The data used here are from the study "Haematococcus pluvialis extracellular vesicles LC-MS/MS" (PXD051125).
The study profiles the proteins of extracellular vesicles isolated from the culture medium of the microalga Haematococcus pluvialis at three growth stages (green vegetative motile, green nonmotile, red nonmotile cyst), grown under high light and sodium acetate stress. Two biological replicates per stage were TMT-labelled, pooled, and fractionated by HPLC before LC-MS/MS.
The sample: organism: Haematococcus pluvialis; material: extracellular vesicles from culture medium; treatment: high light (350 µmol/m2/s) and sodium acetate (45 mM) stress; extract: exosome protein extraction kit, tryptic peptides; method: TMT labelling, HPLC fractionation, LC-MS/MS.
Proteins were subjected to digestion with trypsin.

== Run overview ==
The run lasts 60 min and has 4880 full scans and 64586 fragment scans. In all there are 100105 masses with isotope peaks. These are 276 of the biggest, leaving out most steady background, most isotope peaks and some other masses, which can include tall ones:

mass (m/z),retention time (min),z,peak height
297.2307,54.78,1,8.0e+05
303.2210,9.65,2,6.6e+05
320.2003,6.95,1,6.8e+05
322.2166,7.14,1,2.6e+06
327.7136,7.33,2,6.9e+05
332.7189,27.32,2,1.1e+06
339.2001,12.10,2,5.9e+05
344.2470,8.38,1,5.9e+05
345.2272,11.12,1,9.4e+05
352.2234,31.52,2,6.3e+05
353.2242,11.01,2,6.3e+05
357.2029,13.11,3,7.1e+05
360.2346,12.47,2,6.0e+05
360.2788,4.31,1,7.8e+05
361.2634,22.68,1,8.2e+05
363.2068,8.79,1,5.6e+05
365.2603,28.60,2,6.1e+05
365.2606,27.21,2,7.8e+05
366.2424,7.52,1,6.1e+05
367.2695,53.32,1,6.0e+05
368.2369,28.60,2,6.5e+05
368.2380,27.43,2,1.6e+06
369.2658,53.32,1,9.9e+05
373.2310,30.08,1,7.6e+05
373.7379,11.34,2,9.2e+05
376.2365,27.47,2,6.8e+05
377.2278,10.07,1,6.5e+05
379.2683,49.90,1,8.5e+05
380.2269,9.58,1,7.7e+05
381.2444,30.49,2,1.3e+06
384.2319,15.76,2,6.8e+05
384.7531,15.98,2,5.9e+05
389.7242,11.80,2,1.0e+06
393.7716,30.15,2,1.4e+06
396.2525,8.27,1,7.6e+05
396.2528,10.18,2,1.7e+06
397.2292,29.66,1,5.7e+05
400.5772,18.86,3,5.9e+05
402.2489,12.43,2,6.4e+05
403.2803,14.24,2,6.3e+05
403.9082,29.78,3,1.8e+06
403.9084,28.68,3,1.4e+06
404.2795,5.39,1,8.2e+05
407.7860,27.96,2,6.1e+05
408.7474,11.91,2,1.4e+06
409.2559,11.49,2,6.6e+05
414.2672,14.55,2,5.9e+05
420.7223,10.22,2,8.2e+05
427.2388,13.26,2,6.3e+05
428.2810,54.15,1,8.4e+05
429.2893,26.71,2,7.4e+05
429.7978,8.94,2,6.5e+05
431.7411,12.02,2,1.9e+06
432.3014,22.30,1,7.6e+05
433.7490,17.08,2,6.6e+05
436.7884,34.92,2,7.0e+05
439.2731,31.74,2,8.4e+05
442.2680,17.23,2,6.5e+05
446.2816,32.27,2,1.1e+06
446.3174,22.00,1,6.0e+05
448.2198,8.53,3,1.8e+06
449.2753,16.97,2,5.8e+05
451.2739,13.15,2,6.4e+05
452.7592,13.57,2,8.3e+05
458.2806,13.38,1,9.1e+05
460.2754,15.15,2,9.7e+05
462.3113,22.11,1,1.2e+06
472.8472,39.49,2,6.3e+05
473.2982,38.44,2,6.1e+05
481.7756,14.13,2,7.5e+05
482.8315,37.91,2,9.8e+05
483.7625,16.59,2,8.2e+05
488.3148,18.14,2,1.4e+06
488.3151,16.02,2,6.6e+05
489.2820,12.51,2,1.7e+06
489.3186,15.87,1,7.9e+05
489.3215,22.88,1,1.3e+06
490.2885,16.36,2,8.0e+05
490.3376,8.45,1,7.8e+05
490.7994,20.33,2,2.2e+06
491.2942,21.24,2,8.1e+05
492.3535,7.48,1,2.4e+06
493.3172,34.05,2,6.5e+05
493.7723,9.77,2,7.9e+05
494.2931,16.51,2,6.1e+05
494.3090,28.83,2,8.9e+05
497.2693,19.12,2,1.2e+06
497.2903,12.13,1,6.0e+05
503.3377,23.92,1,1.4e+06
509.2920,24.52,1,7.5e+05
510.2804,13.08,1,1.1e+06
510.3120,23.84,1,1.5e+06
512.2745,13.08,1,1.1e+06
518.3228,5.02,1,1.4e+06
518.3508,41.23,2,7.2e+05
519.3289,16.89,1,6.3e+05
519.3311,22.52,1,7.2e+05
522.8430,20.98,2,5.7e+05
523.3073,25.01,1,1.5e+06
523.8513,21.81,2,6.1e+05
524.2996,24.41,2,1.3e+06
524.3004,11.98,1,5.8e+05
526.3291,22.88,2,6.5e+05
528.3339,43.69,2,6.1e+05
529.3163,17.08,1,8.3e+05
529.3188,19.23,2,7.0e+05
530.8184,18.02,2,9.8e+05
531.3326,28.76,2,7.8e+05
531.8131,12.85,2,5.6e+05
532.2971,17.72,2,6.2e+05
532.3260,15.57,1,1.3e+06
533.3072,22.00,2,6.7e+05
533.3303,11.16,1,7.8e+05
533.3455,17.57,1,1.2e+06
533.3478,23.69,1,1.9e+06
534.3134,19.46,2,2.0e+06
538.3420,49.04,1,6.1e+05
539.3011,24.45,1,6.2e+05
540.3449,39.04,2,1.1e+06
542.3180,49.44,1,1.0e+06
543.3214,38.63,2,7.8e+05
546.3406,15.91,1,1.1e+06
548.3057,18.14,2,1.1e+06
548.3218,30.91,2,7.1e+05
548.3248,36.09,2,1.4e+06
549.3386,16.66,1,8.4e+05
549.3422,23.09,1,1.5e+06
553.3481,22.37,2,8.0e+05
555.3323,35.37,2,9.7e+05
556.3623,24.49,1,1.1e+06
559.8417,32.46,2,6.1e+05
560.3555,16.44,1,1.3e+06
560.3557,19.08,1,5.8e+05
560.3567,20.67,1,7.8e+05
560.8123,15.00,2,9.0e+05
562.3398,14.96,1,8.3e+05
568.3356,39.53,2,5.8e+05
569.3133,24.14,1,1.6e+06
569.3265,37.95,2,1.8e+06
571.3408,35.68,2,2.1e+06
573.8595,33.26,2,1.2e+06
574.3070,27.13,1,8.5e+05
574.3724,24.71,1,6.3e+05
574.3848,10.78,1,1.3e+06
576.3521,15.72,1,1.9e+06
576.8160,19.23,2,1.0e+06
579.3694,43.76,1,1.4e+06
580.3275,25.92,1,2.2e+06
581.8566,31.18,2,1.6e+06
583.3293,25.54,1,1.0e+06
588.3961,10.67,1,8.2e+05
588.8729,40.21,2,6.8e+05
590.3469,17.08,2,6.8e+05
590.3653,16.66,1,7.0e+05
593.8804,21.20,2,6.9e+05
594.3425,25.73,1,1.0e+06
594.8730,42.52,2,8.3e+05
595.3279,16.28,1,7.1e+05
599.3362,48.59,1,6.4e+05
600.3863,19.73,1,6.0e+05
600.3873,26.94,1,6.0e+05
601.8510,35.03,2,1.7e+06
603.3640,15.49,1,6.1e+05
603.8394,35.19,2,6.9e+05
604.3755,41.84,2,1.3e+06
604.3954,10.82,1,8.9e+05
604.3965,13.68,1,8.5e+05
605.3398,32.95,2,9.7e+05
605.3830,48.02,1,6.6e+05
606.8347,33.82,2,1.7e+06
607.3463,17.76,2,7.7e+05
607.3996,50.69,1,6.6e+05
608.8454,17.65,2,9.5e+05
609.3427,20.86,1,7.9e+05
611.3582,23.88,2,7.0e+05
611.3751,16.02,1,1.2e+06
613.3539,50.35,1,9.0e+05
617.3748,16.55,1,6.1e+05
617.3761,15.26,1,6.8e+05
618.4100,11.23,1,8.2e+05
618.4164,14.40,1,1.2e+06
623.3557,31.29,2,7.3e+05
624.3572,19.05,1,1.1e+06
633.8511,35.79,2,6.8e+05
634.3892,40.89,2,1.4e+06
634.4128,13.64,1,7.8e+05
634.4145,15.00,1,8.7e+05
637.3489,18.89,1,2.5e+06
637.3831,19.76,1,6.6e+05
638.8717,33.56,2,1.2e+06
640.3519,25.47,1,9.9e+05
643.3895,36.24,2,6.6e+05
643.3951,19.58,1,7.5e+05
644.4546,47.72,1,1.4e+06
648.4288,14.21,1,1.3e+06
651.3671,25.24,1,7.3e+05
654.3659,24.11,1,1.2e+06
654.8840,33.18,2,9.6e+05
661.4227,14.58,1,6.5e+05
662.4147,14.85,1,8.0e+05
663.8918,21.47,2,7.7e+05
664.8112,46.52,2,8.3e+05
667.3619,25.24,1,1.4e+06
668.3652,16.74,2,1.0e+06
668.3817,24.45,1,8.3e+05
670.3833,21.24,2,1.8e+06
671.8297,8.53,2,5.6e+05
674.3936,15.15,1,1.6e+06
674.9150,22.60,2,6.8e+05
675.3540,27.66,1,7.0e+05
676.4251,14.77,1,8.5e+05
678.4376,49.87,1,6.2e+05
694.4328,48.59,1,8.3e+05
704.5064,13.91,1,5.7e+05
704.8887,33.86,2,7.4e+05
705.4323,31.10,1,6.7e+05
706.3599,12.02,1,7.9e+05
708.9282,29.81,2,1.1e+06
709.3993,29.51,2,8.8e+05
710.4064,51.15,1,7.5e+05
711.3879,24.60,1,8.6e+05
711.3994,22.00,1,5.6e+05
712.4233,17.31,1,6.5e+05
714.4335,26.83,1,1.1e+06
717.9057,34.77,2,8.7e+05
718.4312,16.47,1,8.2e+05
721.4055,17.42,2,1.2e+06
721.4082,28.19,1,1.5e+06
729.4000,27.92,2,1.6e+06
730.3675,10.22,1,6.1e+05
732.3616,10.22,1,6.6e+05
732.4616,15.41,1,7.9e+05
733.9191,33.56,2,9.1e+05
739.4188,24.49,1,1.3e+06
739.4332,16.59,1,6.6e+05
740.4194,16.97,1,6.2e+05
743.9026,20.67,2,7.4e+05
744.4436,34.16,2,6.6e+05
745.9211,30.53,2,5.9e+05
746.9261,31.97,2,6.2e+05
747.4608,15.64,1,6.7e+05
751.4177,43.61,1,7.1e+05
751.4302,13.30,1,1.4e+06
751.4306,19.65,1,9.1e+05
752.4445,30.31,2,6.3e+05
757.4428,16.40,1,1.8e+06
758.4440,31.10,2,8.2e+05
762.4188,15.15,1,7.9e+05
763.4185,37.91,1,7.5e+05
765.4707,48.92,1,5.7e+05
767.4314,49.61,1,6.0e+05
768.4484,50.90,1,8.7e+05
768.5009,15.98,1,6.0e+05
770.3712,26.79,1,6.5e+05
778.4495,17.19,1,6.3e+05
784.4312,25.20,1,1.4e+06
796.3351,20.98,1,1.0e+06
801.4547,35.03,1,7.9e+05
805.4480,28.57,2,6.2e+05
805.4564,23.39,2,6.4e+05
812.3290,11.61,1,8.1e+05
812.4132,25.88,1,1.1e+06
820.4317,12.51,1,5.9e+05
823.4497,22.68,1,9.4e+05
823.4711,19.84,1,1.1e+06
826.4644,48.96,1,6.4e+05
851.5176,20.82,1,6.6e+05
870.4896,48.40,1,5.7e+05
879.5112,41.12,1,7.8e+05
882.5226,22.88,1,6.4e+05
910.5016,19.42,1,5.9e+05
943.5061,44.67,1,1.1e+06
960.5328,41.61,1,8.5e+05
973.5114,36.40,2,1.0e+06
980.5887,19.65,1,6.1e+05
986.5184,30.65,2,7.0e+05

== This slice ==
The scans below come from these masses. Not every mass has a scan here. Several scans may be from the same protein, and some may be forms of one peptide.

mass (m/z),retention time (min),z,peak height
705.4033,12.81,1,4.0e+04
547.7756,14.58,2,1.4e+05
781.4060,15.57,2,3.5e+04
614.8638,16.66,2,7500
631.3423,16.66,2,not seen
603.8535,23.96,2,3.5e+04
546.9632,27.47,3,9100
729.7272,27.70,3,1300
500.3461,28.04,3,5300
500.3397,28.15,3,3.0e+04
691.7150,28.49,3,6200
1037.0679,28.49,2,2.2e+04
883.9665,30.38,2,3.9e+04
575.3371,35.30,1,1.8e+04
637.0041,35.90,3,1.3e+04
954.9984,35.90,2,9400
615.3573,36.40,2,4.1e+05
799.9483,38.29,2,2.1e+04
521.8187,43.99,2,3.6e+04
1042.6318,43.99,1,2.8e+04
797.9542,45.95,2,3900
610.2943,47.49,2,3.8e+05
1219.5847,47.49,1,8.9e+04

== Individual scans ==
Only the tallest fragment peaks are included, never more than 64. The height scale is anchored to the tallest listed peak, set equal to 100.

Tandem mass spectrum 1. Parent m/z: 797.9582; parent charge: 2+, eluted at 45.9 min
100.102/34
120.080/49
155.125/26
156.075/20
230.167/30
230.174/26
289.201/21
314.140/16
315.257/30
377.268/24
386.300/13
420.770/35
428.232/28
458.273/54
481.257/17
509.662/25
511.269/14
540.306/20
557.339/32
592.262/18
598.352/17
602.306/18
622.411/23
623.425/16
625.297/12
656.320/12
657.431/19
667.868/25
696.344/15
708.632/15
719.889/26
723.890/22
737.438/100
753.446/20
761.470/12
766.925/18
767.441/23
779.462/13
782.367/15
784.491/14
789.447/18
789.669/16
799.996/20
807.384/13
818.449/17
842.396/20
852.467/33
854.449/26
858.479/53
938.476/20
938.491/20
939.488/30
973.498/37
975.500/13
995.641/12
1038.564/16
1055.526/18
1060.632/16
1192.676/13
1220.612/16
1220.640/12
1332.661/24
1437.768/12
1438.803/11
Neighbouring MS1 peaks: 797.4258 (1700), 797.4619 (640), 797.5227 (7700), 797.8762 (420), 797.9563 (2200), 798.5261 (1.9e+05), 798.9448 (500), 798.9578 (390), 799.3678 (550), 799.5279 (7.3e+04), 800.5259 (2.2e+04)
Peak identities: 622.411 y3, 737.438 y4, 852.467 y5, 939.488 y6, 1038.564 y7, 458.273 b2, 557.339 b3, 858.479 b6, 973.498 b7, 511.269 y7-NH3^2, 1055.526 b8-NH3, 315.257 a1, 789.447 parent-NH3^2, 120.080 F immonium
Top candidate: (tmt)-LDVVSN(deam)DVFK(tmt)
Confidence in the match: confident

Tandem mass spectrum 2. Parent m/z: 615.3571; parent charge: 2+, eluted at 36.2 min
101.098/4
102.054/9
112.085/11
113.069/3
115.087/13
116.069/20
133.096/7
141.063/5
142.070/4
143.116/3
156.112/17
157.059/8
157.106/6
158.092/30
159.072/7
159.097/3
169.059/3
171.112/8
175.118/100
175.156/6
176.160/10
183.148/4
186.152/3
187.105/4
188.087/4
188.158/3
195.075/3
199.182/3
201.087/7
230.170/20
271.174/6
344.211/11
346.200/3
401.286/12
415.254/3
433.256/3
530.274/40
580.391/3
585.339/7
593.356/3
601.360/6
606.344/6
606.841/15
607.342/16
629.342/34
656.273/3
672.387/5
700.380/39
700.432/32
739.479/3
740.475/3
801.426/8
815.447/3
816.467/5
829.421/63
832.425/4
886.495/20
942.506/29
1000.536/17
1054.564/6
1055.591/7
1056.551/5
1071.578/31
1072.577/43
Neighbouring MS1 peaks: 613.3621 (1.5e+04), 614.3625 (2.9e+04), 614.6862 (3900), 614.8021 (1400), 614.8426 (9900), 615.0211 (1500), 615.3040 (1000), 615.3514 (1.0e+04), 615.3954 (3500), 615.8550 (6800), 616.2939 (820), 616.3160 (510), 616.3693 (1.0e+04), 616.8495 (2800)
Peak identities: 175.118 y1, 401.286 y3, 601.360 y5, 700.432 y6, 886.495 y8, 344.211 b1, 530.274 b3, 629.342 b4, 700.380 b5, 829.421 b6, 942.506 b7, 1055.591 b8, 157.106 y1-H2O, 158.092 y1-NH3, 271.174 y2-NH3, 672.387 a5, 801.426 a6, 606.344 parent-H2O^2, 606.841 parent-NH3^2, 143.116 int VA-CO, 171.112 int VA, 201.087 int AE, 102.054 E immonium, 112.085 R-NH3 immonium, 230.170 cleaved tag, 159.097 y1-NH3 13C, 607.342 parent-NH3^2 13C
Top candidate: (tmt)-NADVAEILR
Confidence in the match: confident

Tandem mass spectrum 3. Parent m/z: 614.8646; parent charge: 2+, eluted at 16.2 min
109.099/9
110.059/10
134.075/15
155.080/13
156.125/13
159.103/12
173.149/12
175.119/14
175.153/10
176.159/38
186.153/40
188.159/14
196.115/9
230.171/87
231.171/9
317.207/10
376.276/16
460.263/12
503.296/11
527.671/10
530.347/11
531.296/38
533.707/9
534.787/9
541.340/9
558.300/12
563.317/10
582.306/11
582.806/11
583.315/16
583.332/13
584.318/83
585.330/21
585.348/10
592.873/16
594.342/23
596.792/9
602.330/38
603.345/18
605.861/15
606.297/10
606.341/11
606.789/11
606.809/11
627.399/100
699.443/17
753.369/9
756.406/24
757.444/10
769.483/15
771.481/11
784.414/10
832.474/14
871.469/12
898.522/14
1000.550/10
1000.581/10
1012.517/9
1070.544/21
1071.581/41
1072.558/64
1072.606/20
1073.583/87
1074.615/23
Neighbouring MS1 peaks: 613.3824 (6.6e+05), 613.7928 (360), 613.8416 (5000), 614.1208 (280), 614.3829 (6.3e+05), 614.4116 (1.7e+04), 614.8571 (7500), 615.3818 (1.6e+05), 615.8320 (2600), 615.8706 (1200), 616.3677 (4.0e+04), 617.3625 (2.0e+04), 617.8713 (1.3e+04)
Peak identities: 376.276 y1, 530.347 y3, 627.399 y4, 769.483 y6, 898.522 y7, 460.263 b2, 531.296 b3, 602.330 b4, 756.406 b6, 584.318 b4-H2O, 503.296 a3, 605.861 parent-H2O^2, 230.171 cleaved tag
Top candidate: (tmt)-TEAAPGPK(tmt)
Confidence in the match: confident

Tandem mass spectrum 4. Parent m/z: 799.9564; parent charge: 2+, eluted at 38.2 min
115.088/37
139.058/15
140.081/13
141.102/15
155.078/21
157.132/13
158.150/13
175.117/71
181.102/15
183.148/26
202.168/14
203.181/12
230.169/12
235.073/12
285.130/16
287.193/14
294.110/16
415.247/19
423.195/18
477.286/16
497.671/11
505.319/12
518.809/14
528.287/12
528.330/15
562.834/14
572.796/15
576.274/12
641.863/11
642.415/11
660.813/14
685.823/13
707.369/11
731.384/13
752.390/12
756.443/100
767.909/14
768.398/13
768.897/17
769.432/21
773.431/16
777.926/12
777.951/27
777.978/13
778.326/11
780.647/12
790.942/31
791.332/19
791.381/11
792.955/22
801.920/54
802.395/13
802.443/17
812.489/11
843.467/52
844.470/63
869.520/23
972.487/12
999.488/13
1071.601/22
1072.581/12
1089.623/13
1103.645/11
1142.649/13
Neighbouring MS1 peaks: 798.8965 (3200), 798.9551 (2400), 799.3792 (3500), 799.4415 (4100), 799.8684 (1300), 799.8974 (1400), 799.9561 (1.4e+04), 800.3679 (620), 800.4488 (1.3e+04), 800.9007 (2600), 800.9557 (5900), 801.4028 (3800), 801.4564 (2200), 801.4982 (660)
Peak identities: 175.117 y1, 528.287 y5, 843.467 y8, 287.193 b1, 415.247 b2, 528.330 b3, 756.443 b5, 869.520 b6, 1071.601 b8, 1142.649 b9, 790.942 parent-H2O^2, 230.169 cleaved tag
Top candidate: (tmt)-GQLLDLTTAPQGR
Confidence in the match: confident

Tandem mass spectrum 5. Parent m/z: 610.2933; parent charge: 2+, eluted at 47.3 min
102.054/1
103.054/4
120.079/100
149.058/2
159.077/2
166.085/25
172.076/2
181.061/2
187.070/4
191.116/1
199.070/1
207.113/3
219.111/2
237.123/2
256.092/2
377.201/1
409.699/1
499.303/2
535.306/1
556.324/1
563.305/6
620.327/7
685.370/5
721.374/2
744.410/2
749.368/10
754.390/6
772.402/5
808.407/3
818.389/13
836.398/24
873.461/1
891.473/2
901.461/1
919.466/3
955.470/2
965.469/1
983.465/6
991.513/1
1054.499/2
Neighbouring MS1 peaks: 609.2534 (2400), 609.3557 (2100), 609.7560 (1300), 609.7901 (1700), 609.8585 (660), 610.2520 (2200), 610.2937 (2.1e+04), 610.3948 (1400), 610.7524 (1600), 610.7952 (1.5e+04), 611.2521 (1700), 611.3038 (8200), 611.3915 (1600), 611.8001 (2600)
Peak identities: 166.085 y1, 237.123 y2, 377.201 b1, 563.305 b3, 620.327 b4, 749.368 b5, 836.398 b6, 983.465 b7, 1054.499 b8, 219.111 y2-H2O, 499.303 b3-CH4SO, 556.324 b4-CH4SO, 685.370 b5-CH4SO, 772.402 b6-CH4SO, 818.389 b6-H2O, 919.466 b7-CH4SO, 965.469 b7-H2O, 535.306 a3, 721.374 a5, 808.407 a6, 955.470 a7, 159.077 int GE-CO, 187.070 int GE, 102.054 E immonium, 120.079 F immonium
Top candidate: (tmt)-M(ox)SVGESFAF
Confidence in the match: confident

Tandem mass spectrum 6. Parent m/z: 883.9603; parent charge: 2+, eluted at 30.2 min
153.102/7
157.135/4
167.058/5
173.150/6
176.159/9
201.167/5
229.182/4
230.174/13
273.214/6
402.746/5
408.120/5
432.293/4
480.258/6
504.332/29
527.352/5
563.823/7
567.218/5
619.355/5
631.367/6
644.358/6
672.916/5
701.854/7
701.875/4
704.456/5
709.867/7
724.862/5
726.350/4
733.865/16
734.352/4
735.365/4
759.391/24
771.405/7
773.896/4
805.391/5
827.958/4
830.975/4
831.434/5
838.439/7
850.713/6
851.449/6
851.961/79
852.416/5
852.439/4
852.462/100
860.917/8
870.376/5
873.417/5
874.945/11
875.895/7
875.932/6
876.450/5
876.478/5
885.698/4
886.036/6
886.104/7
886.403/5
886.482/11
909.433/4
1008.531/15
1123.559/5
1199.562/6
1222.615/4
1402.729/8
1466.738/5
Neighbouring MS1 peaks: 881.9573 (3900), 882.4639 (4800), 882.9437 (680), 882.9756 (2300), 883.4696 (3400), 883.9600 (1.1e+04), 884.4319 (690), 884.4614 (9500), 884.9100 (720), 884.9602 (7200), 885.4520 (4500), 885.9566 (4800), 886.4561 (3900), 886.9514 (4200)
Peak identities: 504.332 y3, 619.355 y4, 1008.531 y8, 1123.559 y9, 1222.615 y10, 1466.738 y12, 733.865 y12^2, 644.358 b4, 759.391 b5, 873.417 b6, 876.478 y7-H2O, 724.862 y12-H2O^2, 273.214 a1, 851.961 parent-CH4SO^2, 874.945 parent-H2O^2, 852.462 parent-CH4SO^2 13C
Top candidate: (tmt)-APM(ox)VDNGAFDGAK(tmt)
Confidence in the match: confident

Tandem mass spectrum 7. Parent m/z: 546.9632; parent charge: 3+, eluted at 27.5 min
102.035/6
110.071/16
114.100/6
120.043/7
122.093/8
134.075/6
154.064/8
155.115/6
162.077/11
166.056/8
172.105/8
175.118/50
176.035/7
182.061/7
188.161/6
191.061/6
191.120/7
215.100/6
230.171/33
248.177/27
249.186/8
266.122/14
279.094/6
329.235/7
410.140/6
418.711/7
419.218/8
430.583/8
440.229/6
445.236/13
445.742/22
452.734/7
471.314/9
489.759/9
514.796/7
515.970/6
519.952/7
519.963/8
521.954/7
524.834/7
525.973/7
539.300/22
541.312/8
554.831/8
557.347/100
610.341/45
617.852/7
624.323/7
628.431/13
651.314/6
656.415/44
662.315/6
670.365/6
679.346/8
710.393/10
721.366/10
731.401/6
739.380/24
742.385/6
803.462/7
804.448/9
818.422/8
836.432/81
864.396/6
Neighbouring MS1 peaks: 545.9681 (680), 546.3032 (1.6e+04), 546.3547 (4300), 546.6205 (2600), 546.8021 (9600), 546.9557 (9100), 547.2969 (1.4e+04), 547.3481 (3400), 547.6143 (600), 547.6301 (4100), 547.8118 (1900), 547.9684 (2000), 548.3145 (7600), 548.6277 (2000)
Peak identities: 175.118 y1, 440.229 y3, 539.300 y4, 610.341 y5, 739.380 y6, 836.432 y7, 329.235 b1, 557.347 b3, 656.415 b4, 803.462 b5, 721.366 y6-H2O, 818.422 y7-H2O, 215.100 int DV, 266.122 int HQ, 110.071 H immonium, 230.171 cleaved tag
Top candidate: (tmt)-VLDVM(ox)PEAVHQR
Confidence in the match: confident

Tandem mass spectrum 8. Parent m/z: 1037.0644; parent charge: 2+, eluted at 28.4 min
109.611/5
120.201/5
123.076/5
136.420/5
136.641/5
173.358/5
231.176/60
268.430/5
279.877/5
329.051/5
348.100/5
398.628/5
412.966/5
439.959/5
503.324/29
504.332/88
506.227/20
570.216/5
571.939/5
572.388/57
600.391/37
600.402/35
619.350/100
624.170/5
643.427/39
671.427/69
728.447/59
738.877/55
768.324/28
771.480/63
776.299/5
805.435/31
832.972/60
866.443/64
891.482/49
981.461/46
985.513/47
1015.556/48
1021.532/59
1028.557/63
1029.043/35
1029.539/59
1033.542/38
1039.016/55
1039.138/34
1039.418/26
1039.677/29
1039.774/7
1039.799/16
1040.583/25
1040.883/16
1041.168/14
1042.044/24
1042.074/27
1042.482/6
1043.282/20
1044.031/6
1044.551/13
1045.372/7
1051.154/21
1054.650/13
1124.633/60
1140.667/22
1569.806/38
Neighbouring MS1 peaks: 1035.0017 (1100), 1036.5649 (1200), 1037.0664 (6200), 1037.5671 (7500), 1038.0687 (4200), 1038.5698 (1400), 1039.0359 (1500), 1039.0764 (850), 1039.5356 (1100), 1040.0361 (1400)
Peak identities: 504.332 y2, 805.435 y5, 600.391 b4, 671.427 b5, 728.447 b6, 1140.667 b10, 1569.806 b14, 1028.557 parent-NH3^2
Top candidate: (tmt)-LTGVAGAQNVQGEDQK(tmt)
Confidence in the match: leaning

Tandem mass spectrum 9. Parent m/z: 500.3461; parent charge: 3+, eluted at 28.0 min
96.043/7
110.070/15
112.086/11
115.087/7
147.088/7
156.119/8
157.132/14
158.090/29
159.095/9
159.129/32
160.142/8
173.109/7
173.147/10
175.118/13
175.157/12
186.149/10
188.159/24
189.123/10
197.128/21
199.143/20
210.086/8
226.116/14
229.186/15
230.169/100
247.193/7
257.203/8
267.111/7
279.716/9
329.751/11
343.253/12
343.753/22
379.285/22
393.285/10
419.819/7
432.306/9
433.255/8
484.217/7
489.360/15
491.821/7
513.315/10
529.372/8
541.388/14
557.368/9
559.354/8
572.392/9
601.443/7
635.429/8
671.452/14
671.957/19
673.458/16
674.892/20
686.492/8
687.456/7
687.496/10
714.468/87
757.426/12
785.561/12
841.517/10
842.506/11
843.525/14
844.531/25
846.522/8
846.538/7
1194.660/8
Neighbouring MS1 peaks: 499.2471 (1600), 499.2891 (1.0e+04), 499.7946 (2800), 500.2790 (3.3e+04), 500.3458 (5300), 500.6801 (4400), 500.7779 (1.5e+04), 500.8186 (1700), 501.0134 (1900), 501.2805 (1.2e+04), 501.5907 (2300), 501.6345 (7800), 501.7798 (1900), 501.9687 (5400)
Peak identities: 489.360 y2, 714.468 y4, 686.492 b2, 343.753 b2^2, 785.561 b3, 393.285 b3^2, 230.169 cleaved tag
Top candidate: (tmt)-K(tmt)VVPQIK(tmt)
Confidence in the match: tentative

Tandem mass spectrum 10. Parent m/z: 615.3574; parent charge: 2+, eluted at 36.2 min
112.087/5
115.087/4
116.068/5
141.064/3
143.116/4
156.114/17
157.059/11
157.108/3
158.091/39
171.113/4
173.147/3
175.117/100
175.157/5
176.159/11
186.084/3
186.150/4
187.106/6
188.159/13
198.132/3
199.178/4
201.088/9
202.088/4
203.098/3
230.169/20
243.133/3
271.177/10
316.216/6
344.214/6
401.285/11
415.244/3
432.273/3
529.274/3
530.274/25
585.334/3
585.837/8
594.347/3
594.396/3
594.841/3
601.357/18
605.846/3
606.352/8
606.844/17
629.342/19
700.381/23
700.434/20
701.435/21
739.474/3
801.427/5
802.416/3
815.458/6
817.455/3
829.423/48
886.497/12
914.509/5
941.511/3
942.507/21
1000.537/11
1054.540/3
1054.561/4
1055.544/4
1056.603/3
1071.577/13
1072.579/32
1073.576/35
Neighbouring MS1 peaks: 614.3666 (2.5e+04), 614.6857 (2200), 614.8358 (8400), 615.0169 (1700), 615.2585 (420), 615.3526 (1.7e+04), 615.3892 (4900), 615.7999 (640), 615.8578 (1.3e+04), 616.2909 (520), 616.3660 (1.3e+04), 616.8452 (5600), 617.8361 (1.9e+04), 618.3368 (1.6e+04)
The same precursor as scan 2 and at about the same time. The peaks in common include scan 2's b4, b5, b6, b7, y1, y3, y6 and y8.
Peak identities: 175.117 y1, 401.285 y3, 700.434 y6, 815.458 y7, 886.497 y8, 344.214 b1, 415.244 b2, 530.274 b3, 629.342 b4, 700.381 b5, 829.423 b6, 942.507 b7, 157.108 y1-H2O, 158.091 y1-NH3, 271.177 y2-NH3, 316.216 a1, 801.427 a6, 914.509 a7, 606.352 parent-H2O^2, 606.844 parent-NH3^2, 143.116 int VA-CO, 171.113 int VA, 201.088 int AE, 243.133 int EI, 112.087 R-NH3 immonium, 230.169 cleaved tag
Top candidate: (tmt)-NADVAEILR
Confidence in the match: confident

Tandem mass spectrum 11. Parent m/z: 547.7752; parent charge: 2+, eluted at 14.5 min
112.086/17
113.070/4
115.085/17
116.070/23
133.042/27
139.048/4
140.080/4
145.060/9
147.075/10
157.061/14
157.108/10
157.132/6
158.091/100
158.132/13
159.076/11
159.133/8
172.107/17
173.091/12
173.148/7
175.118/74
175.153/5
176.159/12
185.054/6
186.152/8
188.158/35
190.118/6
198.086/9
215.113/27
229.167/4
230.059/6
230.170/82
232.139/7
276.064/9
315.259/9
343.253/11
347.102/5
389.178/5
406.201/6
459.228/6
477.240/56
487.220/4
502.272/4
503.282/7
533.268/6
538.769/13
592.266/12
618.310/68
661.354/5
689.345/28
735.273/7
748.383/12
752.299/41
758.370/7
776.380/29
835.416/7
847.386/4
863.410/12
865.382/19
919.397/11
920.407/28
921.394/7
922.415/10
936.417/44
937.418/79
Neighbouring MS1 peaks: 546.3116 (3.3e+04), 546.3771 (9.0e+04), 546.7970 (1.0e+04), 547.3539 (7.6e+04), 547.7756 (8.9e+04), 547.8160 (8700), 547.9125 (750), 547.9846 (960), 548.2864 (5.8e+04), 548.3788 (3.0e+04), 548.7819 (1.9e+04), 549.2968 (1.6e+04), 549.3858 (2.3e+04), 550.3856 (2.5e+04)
Peak identities: 175.118 y1, 232.139 y2, 406.201 y4, 477.240 y5, 618.310 b3, 689.345 b4, 776.380 b5, 863.410 b6, 157.108 y1-H2O, 158.091 y1-NH3, 215.113 y2-NH3, 389.178 y4-NH3, 459.228 y5-H2O, 487.220 b2-H2O, 758.370 b5-H2O, 661.354 a4, 748.383 a5, 835.416 a6, 538.769 parent-H2O^2, 112.086 R-NH3 immonium, 133.042 C(cam) immonium, 230.170 cleaved tag
Top candidate: (tmt)-N(deam)C(cam)LASSGR
Confidence in the match: fairly confident

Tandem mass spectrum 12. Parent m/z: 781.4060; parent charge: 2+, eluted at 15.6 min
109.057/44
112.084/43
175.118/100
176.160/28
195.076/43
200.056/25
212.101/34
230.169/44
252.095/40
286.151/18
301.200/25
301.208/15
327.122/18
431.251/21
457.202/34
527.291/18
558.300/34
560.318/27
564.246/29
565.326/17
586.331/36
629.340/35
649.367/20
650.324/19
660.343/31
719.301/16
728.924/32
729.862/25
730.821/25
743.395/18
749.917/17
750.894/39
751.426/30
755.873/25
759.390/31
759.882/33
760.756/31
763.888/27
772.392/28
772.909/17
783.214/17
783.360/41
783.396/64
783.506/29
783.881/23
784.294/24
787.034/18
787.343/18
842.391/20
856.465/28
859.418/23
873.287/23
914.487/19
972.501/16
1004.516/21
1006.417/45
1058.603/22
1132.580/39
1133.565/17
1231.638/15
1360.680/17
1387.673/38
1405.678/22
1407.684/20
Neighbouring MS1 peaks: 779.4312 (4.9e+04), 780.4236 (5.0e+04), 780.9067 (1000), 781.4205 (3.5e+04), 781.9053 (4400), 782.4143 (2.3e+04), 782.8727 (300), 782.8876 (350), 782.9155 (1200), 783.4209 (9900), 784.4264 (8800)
Peak identities: 175.118 y1, 1004.516 y11, 1132.580 y12, 301.208 b1, 558.300 b3, 629.340 b4, 743.395 b6, 856.465 b7, 286.151 y2-NH3, 859.418 y9-NH3, 772.392 parent-H2O^2, 772.909 parent-NH3^2, 230.169 cleaved tag
Top candidate: (tmt)-AEQAGGLGSTGTQR
Confidence in the match: confident

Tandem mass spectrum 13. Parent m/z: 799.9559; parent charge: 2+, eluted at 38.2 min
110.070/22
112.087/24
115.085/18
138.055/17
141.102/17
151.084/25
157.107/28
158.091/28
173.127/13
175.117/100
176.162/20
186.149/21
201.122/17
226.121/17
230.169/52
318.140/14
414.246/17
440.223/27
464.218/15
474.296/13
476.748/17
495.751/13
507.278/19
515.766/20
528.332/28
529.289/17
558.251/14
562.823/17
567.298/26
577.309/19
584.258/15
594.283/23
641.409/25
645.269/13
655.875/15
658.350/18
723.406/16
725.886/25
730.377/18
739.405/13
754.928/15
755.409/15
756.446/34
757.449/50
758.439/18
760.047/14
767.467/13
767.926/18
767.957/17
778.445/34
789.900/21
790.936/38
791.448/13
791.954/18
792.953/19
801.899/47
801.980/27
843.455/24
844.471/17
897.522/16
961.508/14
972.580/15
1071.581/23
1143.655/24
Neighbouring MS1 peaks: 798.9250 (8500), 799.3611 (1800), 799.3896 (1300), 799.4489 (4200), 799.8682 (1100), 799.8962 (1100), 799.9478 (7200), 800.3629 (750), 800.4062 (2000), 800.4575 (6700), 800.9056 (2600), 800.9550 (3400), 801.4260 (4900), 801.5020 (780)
Same precursor as scan 4 and at about the same time. Shared peaks include that scan's b3, b5, y1 and y8.
Peak identities: 175.117 y1, 730.377 y7, 843.455 y8, 1071.581 y10, 528.332 b3, 641.409 b4, 756.446 b5, 157.107 y1-H2O, 158.091 y1-NH3, 440.223 y4-NH3, 739.405 b5-NH3, 790.936 parent-H2O^2, 791.448 parent-NH3^2, 112.087 R-NH3 immonium, 230.169 cleaved tag, 791.954 parent-NH3^2 13C
Top candidate: (tmt)-GQLLDLTTAPQGR
Confidence in the match: tentative

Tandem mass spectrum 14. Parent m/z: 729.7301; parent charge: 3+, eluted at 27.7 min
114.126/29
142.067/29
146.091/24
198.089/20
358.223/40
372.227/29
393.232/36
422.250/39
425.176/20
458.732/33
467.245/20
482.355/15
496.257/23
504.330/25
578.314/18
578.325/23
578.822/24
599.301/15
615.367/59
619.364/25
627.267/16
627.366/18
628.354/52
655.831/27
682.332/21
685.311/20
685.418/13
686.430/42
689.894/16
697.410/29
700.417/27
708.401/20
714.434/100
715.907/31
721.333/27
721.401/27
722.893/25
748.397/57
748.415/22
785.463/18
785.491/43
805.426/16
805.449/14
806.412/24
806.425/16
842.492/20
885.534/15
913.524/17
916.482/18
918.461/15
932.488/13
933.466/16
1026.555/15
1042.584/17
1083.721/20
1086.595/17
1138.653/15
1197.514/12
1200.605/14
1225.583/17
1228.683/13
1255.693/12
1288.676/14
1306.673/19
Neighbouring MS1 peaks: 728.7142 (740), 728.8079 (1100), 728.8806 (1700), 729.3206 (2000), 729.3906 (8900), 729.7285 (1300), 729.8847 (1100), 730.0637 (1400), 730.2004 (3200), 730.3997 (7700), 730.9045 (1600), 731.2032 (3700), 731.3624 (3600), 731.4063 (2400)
Peak identities: 504.330 y2, 619.364 y3, 748.397 y4, 805.426 y5, 933.466 y6, 467.245 y6^2, 615.367 b4, 714.434 b5, 785.463 b6, 842.492 b7, 913.524 b8, 458.732 y6-NH3^2, 806.412 y14-H2O^2, 697.410 b5-NH3, 885.534 a8, 806.425 y5 13C
Top candidate: (tmt)-NLTGVAGAQNVQGEDQK(tmt)
Confidence in the match: confident

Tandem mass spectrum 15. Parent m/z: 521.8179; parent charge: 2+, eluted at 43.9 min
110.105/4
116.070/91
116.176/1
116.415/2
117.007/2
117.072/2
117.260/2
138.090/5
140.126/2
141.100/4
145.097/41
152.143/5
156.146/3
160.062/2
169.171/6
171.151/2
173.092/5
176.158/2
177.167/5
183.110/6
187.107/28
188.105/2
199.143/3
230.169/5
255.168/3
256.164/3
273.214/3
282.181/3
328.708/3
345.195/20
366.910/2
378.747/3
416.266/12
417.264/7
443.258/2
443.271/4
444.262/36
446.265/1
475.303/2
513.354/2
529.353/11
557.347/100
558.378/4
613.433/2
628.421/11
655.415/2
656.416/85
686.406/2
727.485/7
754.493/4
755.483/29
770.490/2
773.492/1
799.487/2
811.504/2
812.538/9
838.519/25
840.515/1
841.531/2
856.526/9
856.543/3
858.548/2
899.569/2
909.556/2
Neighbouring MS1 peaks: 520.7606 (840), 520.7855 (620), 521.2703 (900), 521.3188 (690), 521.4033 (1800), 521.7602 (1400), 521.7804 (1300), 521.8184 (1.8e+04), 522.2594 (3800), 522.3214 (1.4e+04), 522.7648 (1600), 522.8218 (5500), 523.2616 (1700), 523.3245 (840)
Peak identities: 116.070 y1, 187.107 y2, 345.195 b1, 444.262 b2, 557.347 b3, 656.416 b4, 755.483 b5, 856.526 b6, 838.519 b6-H2O, 909.556 b7-H2O, 416.266 a2, 529.353 a3, 628.421 a4, 727.485 a5, 145.097 int TA-CO, 173.092 int TA, 199.143 int VV, 230.169 cleaved tag
Top candidate: (tmt)-DVLVVTAP
Confidence in the match: confident

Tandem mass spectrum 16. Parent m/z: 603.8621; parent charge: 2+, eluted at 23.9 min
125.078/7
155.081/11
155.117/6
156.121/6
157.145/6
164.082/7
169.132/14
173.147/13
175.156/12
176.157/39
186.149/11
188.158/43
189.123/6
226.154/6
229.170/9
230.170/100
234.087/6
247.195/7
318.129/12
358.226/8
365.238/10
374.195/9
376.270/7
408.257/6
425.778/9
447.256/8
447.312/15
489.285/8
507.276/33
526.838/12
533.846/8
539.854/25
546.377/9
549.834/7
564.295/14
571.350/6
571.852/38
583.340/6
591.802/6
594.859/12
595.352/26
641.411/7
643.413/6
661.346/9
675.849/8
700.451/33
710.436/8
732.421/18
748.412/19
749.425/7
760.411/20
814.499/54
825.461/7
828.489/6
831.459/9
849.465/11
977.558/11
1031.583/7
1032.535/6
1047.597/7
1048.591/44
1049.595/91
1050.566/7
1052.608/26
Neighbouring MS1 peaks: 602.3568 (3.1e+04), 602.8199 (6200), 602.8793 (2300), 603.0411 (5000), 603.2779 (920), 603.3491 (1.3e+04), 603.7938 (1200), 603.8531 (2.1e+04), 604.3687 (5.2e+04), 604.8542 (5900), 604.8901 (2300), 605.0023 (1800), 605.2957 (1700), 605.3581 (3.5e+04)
Peak identities: 376.270 y1, 447.312 y2, 546.377 y3, 700.451 y5, 814.499 y6, 507.276 b2, 564.295 b3, 661.346 b4, 760.411 b5, 831.459 b6, 365.238 a1, 732.421 a5, 594.859 parent-H2O^2, 595.352 parent-NH3^2, 230.170 cleaved tag
Top candidate: (tmt)-YNGPVAK(tmt)
Confidence in the match: confident

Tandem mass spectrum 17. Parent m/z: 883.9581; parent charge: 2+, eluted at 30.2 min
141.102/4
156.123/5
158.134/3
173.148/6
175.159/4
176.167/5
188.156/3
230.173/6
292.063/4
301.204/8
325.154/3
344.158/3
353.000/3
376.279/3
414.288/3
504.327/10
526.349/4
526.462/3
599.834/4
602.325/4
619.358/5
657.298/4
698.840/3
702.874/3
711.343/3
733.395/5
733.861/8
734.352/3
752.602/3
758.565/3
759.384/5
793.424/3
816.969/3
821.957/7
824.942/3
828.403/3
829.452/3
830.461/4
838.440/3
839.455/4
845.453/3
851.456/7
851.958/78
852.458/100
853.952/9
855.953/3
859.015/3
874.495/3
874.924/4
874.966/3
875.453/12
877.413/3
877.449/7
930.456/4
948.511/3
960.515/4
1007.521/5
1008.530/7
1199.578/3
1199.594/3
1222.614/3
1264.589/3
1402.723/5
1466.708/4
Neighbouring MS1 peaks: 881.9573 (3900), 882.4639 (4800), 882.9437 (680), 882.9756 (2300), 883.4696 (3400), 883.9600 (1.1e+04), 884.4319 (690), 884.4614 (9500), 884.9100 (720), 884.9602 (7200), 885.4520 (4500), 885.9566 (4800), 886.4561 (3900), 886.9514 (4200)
The same precursor as scan 6 and at about the same time. Shared peaks include scan 6's b5, y3, y4, y8, y10, y12 and y12^2.
Peak identities: 376.279 y1, 504.327 y3, 619.358 y4, 1008.530 y8, 1222.614 y10, 1466.708 y12, 733.861 y12^2, 301.204 b1, 759.384 b5, 930.456 b7, 602.325 y4-NH3, 877.449 y7-NH3, 1199.578 b10-CH4SO, 851.958 parent-CH4SO^2, 874.966 parent-H2O^2, 875.453 parent-NH3^2, 852.458 parent-CH4SO^2 13C
Top candidate: (tmt)-APM(ox)VDNGAFDGAK(tmt)
Confidence in the match: confident

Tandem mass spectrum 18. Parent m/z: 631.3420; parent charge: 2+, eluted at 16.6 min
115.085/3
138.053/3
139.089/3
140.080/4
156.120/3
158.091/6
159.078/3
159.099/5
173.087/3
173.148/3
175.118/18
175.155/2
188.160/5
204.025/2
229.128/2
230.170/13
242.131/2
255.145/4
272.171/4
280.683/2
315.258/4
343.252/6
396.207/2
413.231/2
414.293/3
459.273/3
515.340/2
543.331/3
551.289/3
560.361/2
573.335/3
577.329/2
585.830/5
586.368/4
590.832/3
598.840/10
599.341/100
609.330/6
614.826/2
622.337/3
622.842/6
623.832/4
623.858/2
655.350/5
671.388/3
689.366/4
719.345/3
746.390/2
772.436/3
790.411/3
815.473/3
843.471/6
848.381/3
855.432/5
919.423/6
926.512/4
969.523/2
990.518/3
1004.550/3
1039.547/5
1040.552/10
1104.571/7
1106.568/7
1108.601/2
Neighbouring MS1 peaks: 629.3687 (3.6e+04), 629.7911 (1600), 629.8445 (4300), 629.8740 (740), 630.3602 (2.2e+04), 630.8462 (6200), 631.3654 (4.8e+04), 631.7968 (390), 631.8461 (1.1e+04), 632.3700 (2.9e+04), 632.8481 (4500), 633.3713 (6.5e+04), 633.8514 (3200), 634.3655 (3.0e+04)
Peak identities: 175.118 y1, 272.171 y2, 719.345 y6, 848.381 y7, 919.423 y8, 343.252 b1, 414.293 b2, 543.331 b3, 671.388 b4, 772.436 b5, 843.471 b6, 158.091 y1-NH3, 255.145 y2-NH3, 655.350 y6-CH4SO, 855.432 y8-CH4SO, 926.512 b7-CH4SO, 315.258 a1, 515.340 a3, 815.473 a6, 599.341 parent-CH4SO^2, 622.337 parent-H2O^2, 230.170 cleaved tag
Top candidate: (tmt)-IAEQTAM(ox)PR
Confidence in the match: confident

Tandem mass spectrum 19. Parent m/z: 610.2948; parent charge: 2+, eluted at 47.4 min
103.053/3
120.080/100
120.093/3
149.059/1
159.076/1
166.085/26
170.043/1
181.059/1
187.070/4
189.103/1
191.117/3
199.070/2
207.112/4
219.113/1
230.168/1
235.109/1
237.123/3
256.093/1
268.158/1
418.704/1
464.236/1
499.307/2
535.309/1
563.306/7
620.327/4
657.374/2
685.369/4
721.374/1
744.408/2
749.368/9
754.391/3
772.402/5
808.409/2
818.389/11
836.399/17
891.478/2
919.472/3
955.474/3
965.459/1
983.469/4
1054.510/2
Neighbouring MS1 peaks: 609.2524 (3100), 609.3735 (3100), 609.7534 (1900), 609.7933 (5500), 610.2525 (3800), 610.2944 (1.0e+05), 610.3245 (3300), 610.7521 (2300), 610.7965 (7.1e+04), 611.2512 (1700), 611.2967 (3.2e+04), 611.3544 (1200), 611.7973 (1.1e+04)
The same precursor as scan 5 and at about the same time. The peaks in common include that scan's b3, b4, b5, b6, b7, b8, y1 and y2.
Peak identities: 166.085 y1, 237.123 y2, 464.236 b2, 563.306 b3, 620.327 b4, 749.368 b5, 836.399 b6, 983.469 b7, 1054.510 b8, 219.113 y2-H2O, 499.307 b3-CH4SO, 685.369 b5-CH4SO, 772.402 b6-CH4SO, 818.389 b6-H2O, 919.472 b7-CH4SO, 965.459 b7-H2O, 535.309 a3, 721.374 a5, 808.409 a6, 955.474 a7, 159.076 int GE-CO, 187.070 int GE, 207.112 int SF-CO, 235.109 int SF, 120.080 F immonium, 230.168 cleaved tag
Top candidate: (tmt)-M(ox)SVGESFAF
Confidence in the match: confident

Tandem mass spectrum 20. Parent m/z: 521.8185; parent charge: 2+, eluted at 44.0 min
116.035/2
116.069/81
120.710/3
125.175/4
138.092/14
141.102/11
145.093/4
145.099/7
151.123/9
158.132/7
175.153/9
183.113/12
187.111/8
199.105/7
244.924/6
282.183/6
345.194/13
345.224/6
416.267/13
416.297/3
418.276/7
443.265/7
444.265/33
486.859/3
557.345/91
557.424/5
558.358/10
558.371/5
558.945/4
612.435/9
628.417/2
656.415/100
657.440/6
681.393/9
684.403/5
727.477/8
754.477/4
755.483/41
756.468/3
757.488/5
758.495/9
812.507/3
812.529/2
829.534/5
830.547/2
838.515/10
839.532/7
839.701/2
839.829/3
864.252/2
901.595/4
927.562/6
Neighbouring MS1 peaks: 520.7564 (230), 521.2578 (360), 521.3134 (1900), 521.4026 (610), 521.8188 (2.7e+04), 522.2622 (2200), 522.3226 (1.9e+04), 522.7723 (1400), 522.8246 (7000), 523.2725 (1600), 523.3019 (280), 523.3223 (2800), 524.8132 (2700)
The same precursor as scan 15 and at about the same time. The peaks in common include scan 15's b1, b2, b3, b4, b5, y1 and y2.
Peak identities: 116.069 y1, 187.111 y2, 345.194 b1, 444.265 b2, 557.345 b3, 656.415 b4, 755.483 b5, 927.562 b7, 838.515 b6-H2O, 416.267 a2, 628.417 a4
Top candidate: (tmt)-DVLVVTAP
Confidence in the match: confident

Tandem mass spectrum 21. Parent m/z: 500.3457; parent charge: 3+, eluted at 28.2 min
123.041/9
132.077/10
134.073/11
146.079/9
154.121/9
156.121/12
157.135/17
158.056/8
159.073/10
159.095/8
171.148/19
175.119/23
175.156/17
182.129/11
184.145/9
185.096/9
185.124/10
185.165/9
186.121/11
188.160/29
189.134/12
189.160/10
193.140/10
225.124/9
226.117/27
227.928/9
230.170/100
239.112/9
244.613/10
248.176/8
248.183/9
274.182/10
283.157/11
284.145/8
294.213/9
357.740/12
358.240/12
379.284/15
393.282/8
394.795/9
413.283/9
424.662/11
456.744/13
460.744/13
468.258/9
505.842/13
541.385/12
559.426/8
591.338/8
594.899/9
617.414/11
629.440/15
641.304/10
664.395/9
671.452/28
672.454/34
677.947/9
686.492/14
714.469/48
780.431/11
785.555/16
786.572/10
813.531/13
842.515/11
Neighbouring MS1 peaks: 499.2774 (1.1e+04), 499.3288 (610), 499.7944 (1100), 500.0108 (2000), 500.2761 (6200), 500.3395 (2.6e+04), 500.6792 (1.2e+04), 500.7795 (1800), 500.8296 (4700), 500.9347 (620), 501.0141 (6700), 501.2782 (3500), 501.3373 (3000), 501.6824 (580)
Peak identities: 617.414 y3, 714.469 y4, 357.740 y4^2, 813.531 y5, 294.213 b1^2, 686.492 b2, 785.555 b3, 393.282 b3^2, 505.842 b5^2, 559.426 a1, 230.170 cleaved tag
Top candidate: (tmt)-K(tmt)VVPQIK(tmt)
Confidence in the match: fairly confident

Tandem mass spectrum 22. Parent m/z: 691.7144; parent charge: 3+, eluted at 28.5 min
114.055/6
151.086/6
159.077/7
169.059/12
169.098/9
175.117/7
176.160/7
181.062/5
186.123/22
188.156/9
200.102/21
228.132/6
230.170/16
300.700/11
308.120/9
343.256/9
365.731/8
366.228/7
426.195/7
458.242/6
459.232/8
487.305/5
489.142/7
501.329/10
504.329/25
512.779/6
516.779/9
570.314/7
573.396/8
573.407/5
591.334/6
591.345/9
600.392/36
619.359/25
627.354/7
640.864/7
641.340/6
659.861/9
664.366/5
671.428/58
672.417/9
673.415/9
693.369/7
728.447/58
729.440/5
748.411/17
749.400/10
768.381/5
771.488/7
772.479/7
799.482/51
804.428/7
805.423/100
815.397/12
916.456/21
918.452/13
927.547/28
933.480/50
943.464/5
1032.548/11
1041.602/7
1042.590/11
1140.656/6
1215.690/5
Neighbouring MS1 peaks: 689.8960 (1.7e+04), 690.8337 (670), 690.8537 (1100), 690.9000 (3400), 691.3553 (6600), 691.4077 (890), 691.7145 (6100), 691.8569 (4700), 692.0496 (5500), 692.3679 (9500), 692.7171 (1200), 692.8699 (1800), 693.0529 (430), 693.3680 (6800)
Compared with scan 14, this peptide measures about 114.05 Da lighter. Shared peaks include that scan's y2, y3, y4, y5 and y6. Shifted by that mass: that scan's b4 to 501.329 (b3 here), b5 to 600.392 (b4 here), b6 to 671.428 (b5 here), b7 to 728.447 (b6 here), b8 to 799.482 (b7 here).
Peak identities: 504.329 y2, 619.359 y3, 748.411 y4, 805.423 y5, 933.480 y6, 1032.548 y7, 516.779 y7^2, 343.256 b1, 501.329 b3, 600.392 b4, 671.428 b5, 728.447 b6, 799.482 b7, 927.547 b8, 1041.602 b9, 1140.656 b10, 487.305 y2-NH3, 916.456 y6-NH3, 458.242 y6-H2O^2, 771.488 a7, 159.077 int TG, 200.102 int AQ, 228.132 int VQ, 230.170 cleaved tag
Top candidate: (tmt)-LTGVAGAQNVQGEDQK(tmt)
Confidence in the match: confident

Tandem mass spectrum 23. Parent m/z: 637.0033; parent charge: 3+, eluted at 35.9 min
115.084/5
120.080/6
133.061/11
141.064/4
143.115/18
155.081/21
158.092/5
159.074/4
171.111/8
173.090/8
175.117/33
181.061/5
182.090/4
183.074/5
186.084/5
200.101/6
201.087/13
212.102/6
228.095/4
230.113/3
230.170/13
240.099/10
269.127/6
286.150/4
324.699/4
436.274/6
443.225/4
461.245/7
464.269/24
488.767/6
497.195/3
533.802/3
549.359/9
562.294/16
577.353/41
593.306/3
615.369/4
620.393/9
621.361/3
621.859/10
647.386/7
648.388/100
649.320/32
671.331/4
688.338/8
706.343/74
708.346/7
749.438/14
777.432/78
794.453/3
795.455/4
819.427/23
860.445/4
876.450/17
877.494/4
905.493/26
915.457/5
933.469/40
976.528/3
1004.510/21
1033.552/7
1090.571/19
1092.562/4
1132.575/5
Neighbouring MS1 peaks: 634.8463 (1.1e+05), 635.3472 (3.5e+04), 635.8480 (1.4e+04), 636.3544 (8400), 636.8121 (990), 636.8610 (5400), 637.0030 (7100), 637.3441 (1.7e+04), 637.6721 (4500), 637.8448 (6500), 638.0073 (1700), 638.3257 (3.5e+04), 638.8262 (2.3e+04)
Against scan 12, this peptide measures about 347.19 Da heavier. The peaks in common include that scan's y1, y11 and y12. Shifted by that mass: scan 12's b1 to 648.388 (b4 here), b3 to 905.493 (b6 here), b4 to 976.528 (b7 here), b6 to 1090.571 (b9 here).
Peak identities: 175.117 y1, 461.245 y4, 562.294 y5, 649.320 y6, 706.343 y7, 819.427 y8, 876.450 y9, 933.469 y10, 1004.510 y11, 1132.575 y12, 464.269 b2, 577.353 b3, 648.388 b4, 777.432 b5, 905.493 b6, 976.528 b7, 1033.552 b8, 1090.571 b9, 158.092 y1-NH3, 286.150 y2-NH3, 688.338 y7-H2O, 915.457 y10-H2O, 436.274 a2, 549.359 a3, 620.393 a4, 749.438 a5, 877.494 a6, 141.064 int TG-H2O, 159.074 int TG, 171.111 int GL, 173.090 int AE-CO, 183.074 int AE-H2O, 200.101 int QA, 201.087 int AE, 212.102 int TQ-H2O, 230.113 int TQ, 120.080 F immonium, 230.170 cleaved tag
Top candidate: (tmt)-SFLAEQAGGLGSTGTQR
Confidence in the match: confident

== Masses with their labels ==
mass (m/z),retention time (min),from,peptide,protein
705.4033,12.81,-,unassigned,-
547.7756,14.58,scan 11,(tmt)-N(deam)C(cam)LASSGR,fructose-bisphosphatase (A0A699Z2K5)
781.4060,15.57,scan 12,(tmt)-AEQAGGLGSTGTQR,fructose-bisphosphatase (A0A699Z2K5)
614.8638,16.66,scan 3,(tmt)-TEAAPGPK(tmt),TPR_REGION domain-containing protein (A0A699YVA6)
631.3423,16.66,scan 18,(tmt)-IAEQTAM(ox)PR,Geranylgeranyl pyrophosphate synthase GGPPS3-1 (A0A6B9QIB6)
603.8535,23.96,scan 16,(tmt)-YNGPVAK(tmt),TPR_REGION domain-containing protein (A0A699YVA6)
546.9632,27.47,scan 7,(tmt)-VLDVM(ox)PEAVHQR,fructose-bisphosphatase (A0A699Z2K5)
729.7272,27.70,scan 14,(tmt)-NLTGVAGAQNVQGEDQK(tmt),fructose-bisphosphatase (A0A699Z2K5)
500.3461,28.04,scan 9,(tmt)-K(tmt)VVPQIK(tmt) (only a guess),"ADP,ATP carrier protein (A0A699YG61), if the peptide is right"
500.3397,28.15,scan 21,(tmt)-K(tmt)VVPQIK(tmt),"ADP,ATP carrier protein (A0A699YG61)"
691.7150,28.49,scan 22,(tmt)-LTGVAGAQNVQGEDQK(tmt),fructose-bisphosphatase (A0A699Z2K5)
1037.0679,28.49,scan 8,(tmt)-LTGVAGAQNVQGEDQK(tmt) (uncertain),"fructose-bisphosphatase (A0A699Z2K5), if the peptide is right"
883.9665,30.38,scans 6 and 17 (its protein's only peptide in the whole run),(tmt)-APM(ox)VDNGAFDGAK(tmt),NADPH-protochlorophyllide oxidoreductase (A0A699ZXR8) (rests on one peptide)
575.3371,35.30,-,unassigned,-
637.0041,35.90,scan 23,(tmt)-SFLAEQAGGLGSTGTQR,fructose-bisphosphatase (A0A699Z2K5)
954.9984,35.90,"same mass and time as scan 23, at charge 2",(tmt)-SFLAEQAGGLGSTGTQR,fructose-bisphosphatase (A0A699Z2K5)
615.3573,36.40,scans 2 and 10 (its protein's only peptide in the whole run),(tmt)-NADVAEILR,Rho-GAP domain-containing protein (A0A699ZL07) (rests on one peptide)
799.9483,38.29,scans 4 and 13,(tmt)-GQLLDLTTAPQGR,Geranylgeranyl pyrophosphate synthase GGPPS3-1 (A0A6B9QIB6)
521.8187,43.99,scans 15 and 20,(tmt)-DVLVVTAP,"ADP,ATP carrier protein (A0A699YG61)"
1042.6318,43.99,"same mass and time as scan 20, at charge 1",(tmt)-DVLVVTAP,"ADP,ATP carrier protein (A0A699YG61)"
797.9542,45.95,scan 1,(tmt)-LDVVSN(deam)DVFK(tmt),fructose-bisphosphatase (A0A699Z2K5)
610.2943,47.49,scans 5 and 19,(tmt)-M(ox)SVGESFAF,"ADP,ATP carrier protein (A0A699YG61)"
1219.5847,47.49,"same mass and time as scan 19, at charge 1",(tmt)-M(ox)SVGESFAF,"ADP,ATP carrier protein (A0A699YG61)"

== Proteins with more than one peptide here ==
- Scans 1, 7, 11, 12, 14, 22 and 23: 7 peptides of fructose-bisphosphatase (HaLaN_13288, A0A699Z2K5, Haematococcus lacustris). These scans cover residues 104-120, 122-139 and 347-375 of its 395 residues. Scan 8 may belong here too.
- Scans 3 and 16: 2 peptides of TPR_REGION domain-containing protein (HaLaN_07098, A0A699YVA6, Haematococcus lacustris). These scans cover residues 7-14 and 126-132 of its 159 residues.
- Scans 4 and 18: 2 peptides of Geranylgeranyl pyrophosphate synthase GGPPS3-1 (A0A6B9QIB6, Haematococcus lacustris). These scans cover residues 176-188 and 335-343 of its 358 residues. Scan 13 may belong here too.
- Scans 5, 15, 19, 20 and 21: 3 peptides of ADP,ATP carrier protein (HaLaN_00574, A0A699YG61, Haematococcus lacustris). These scans cover residues 116-123, 225-231 and 244-252 of its 463 residues. Scan 9 may belong here too.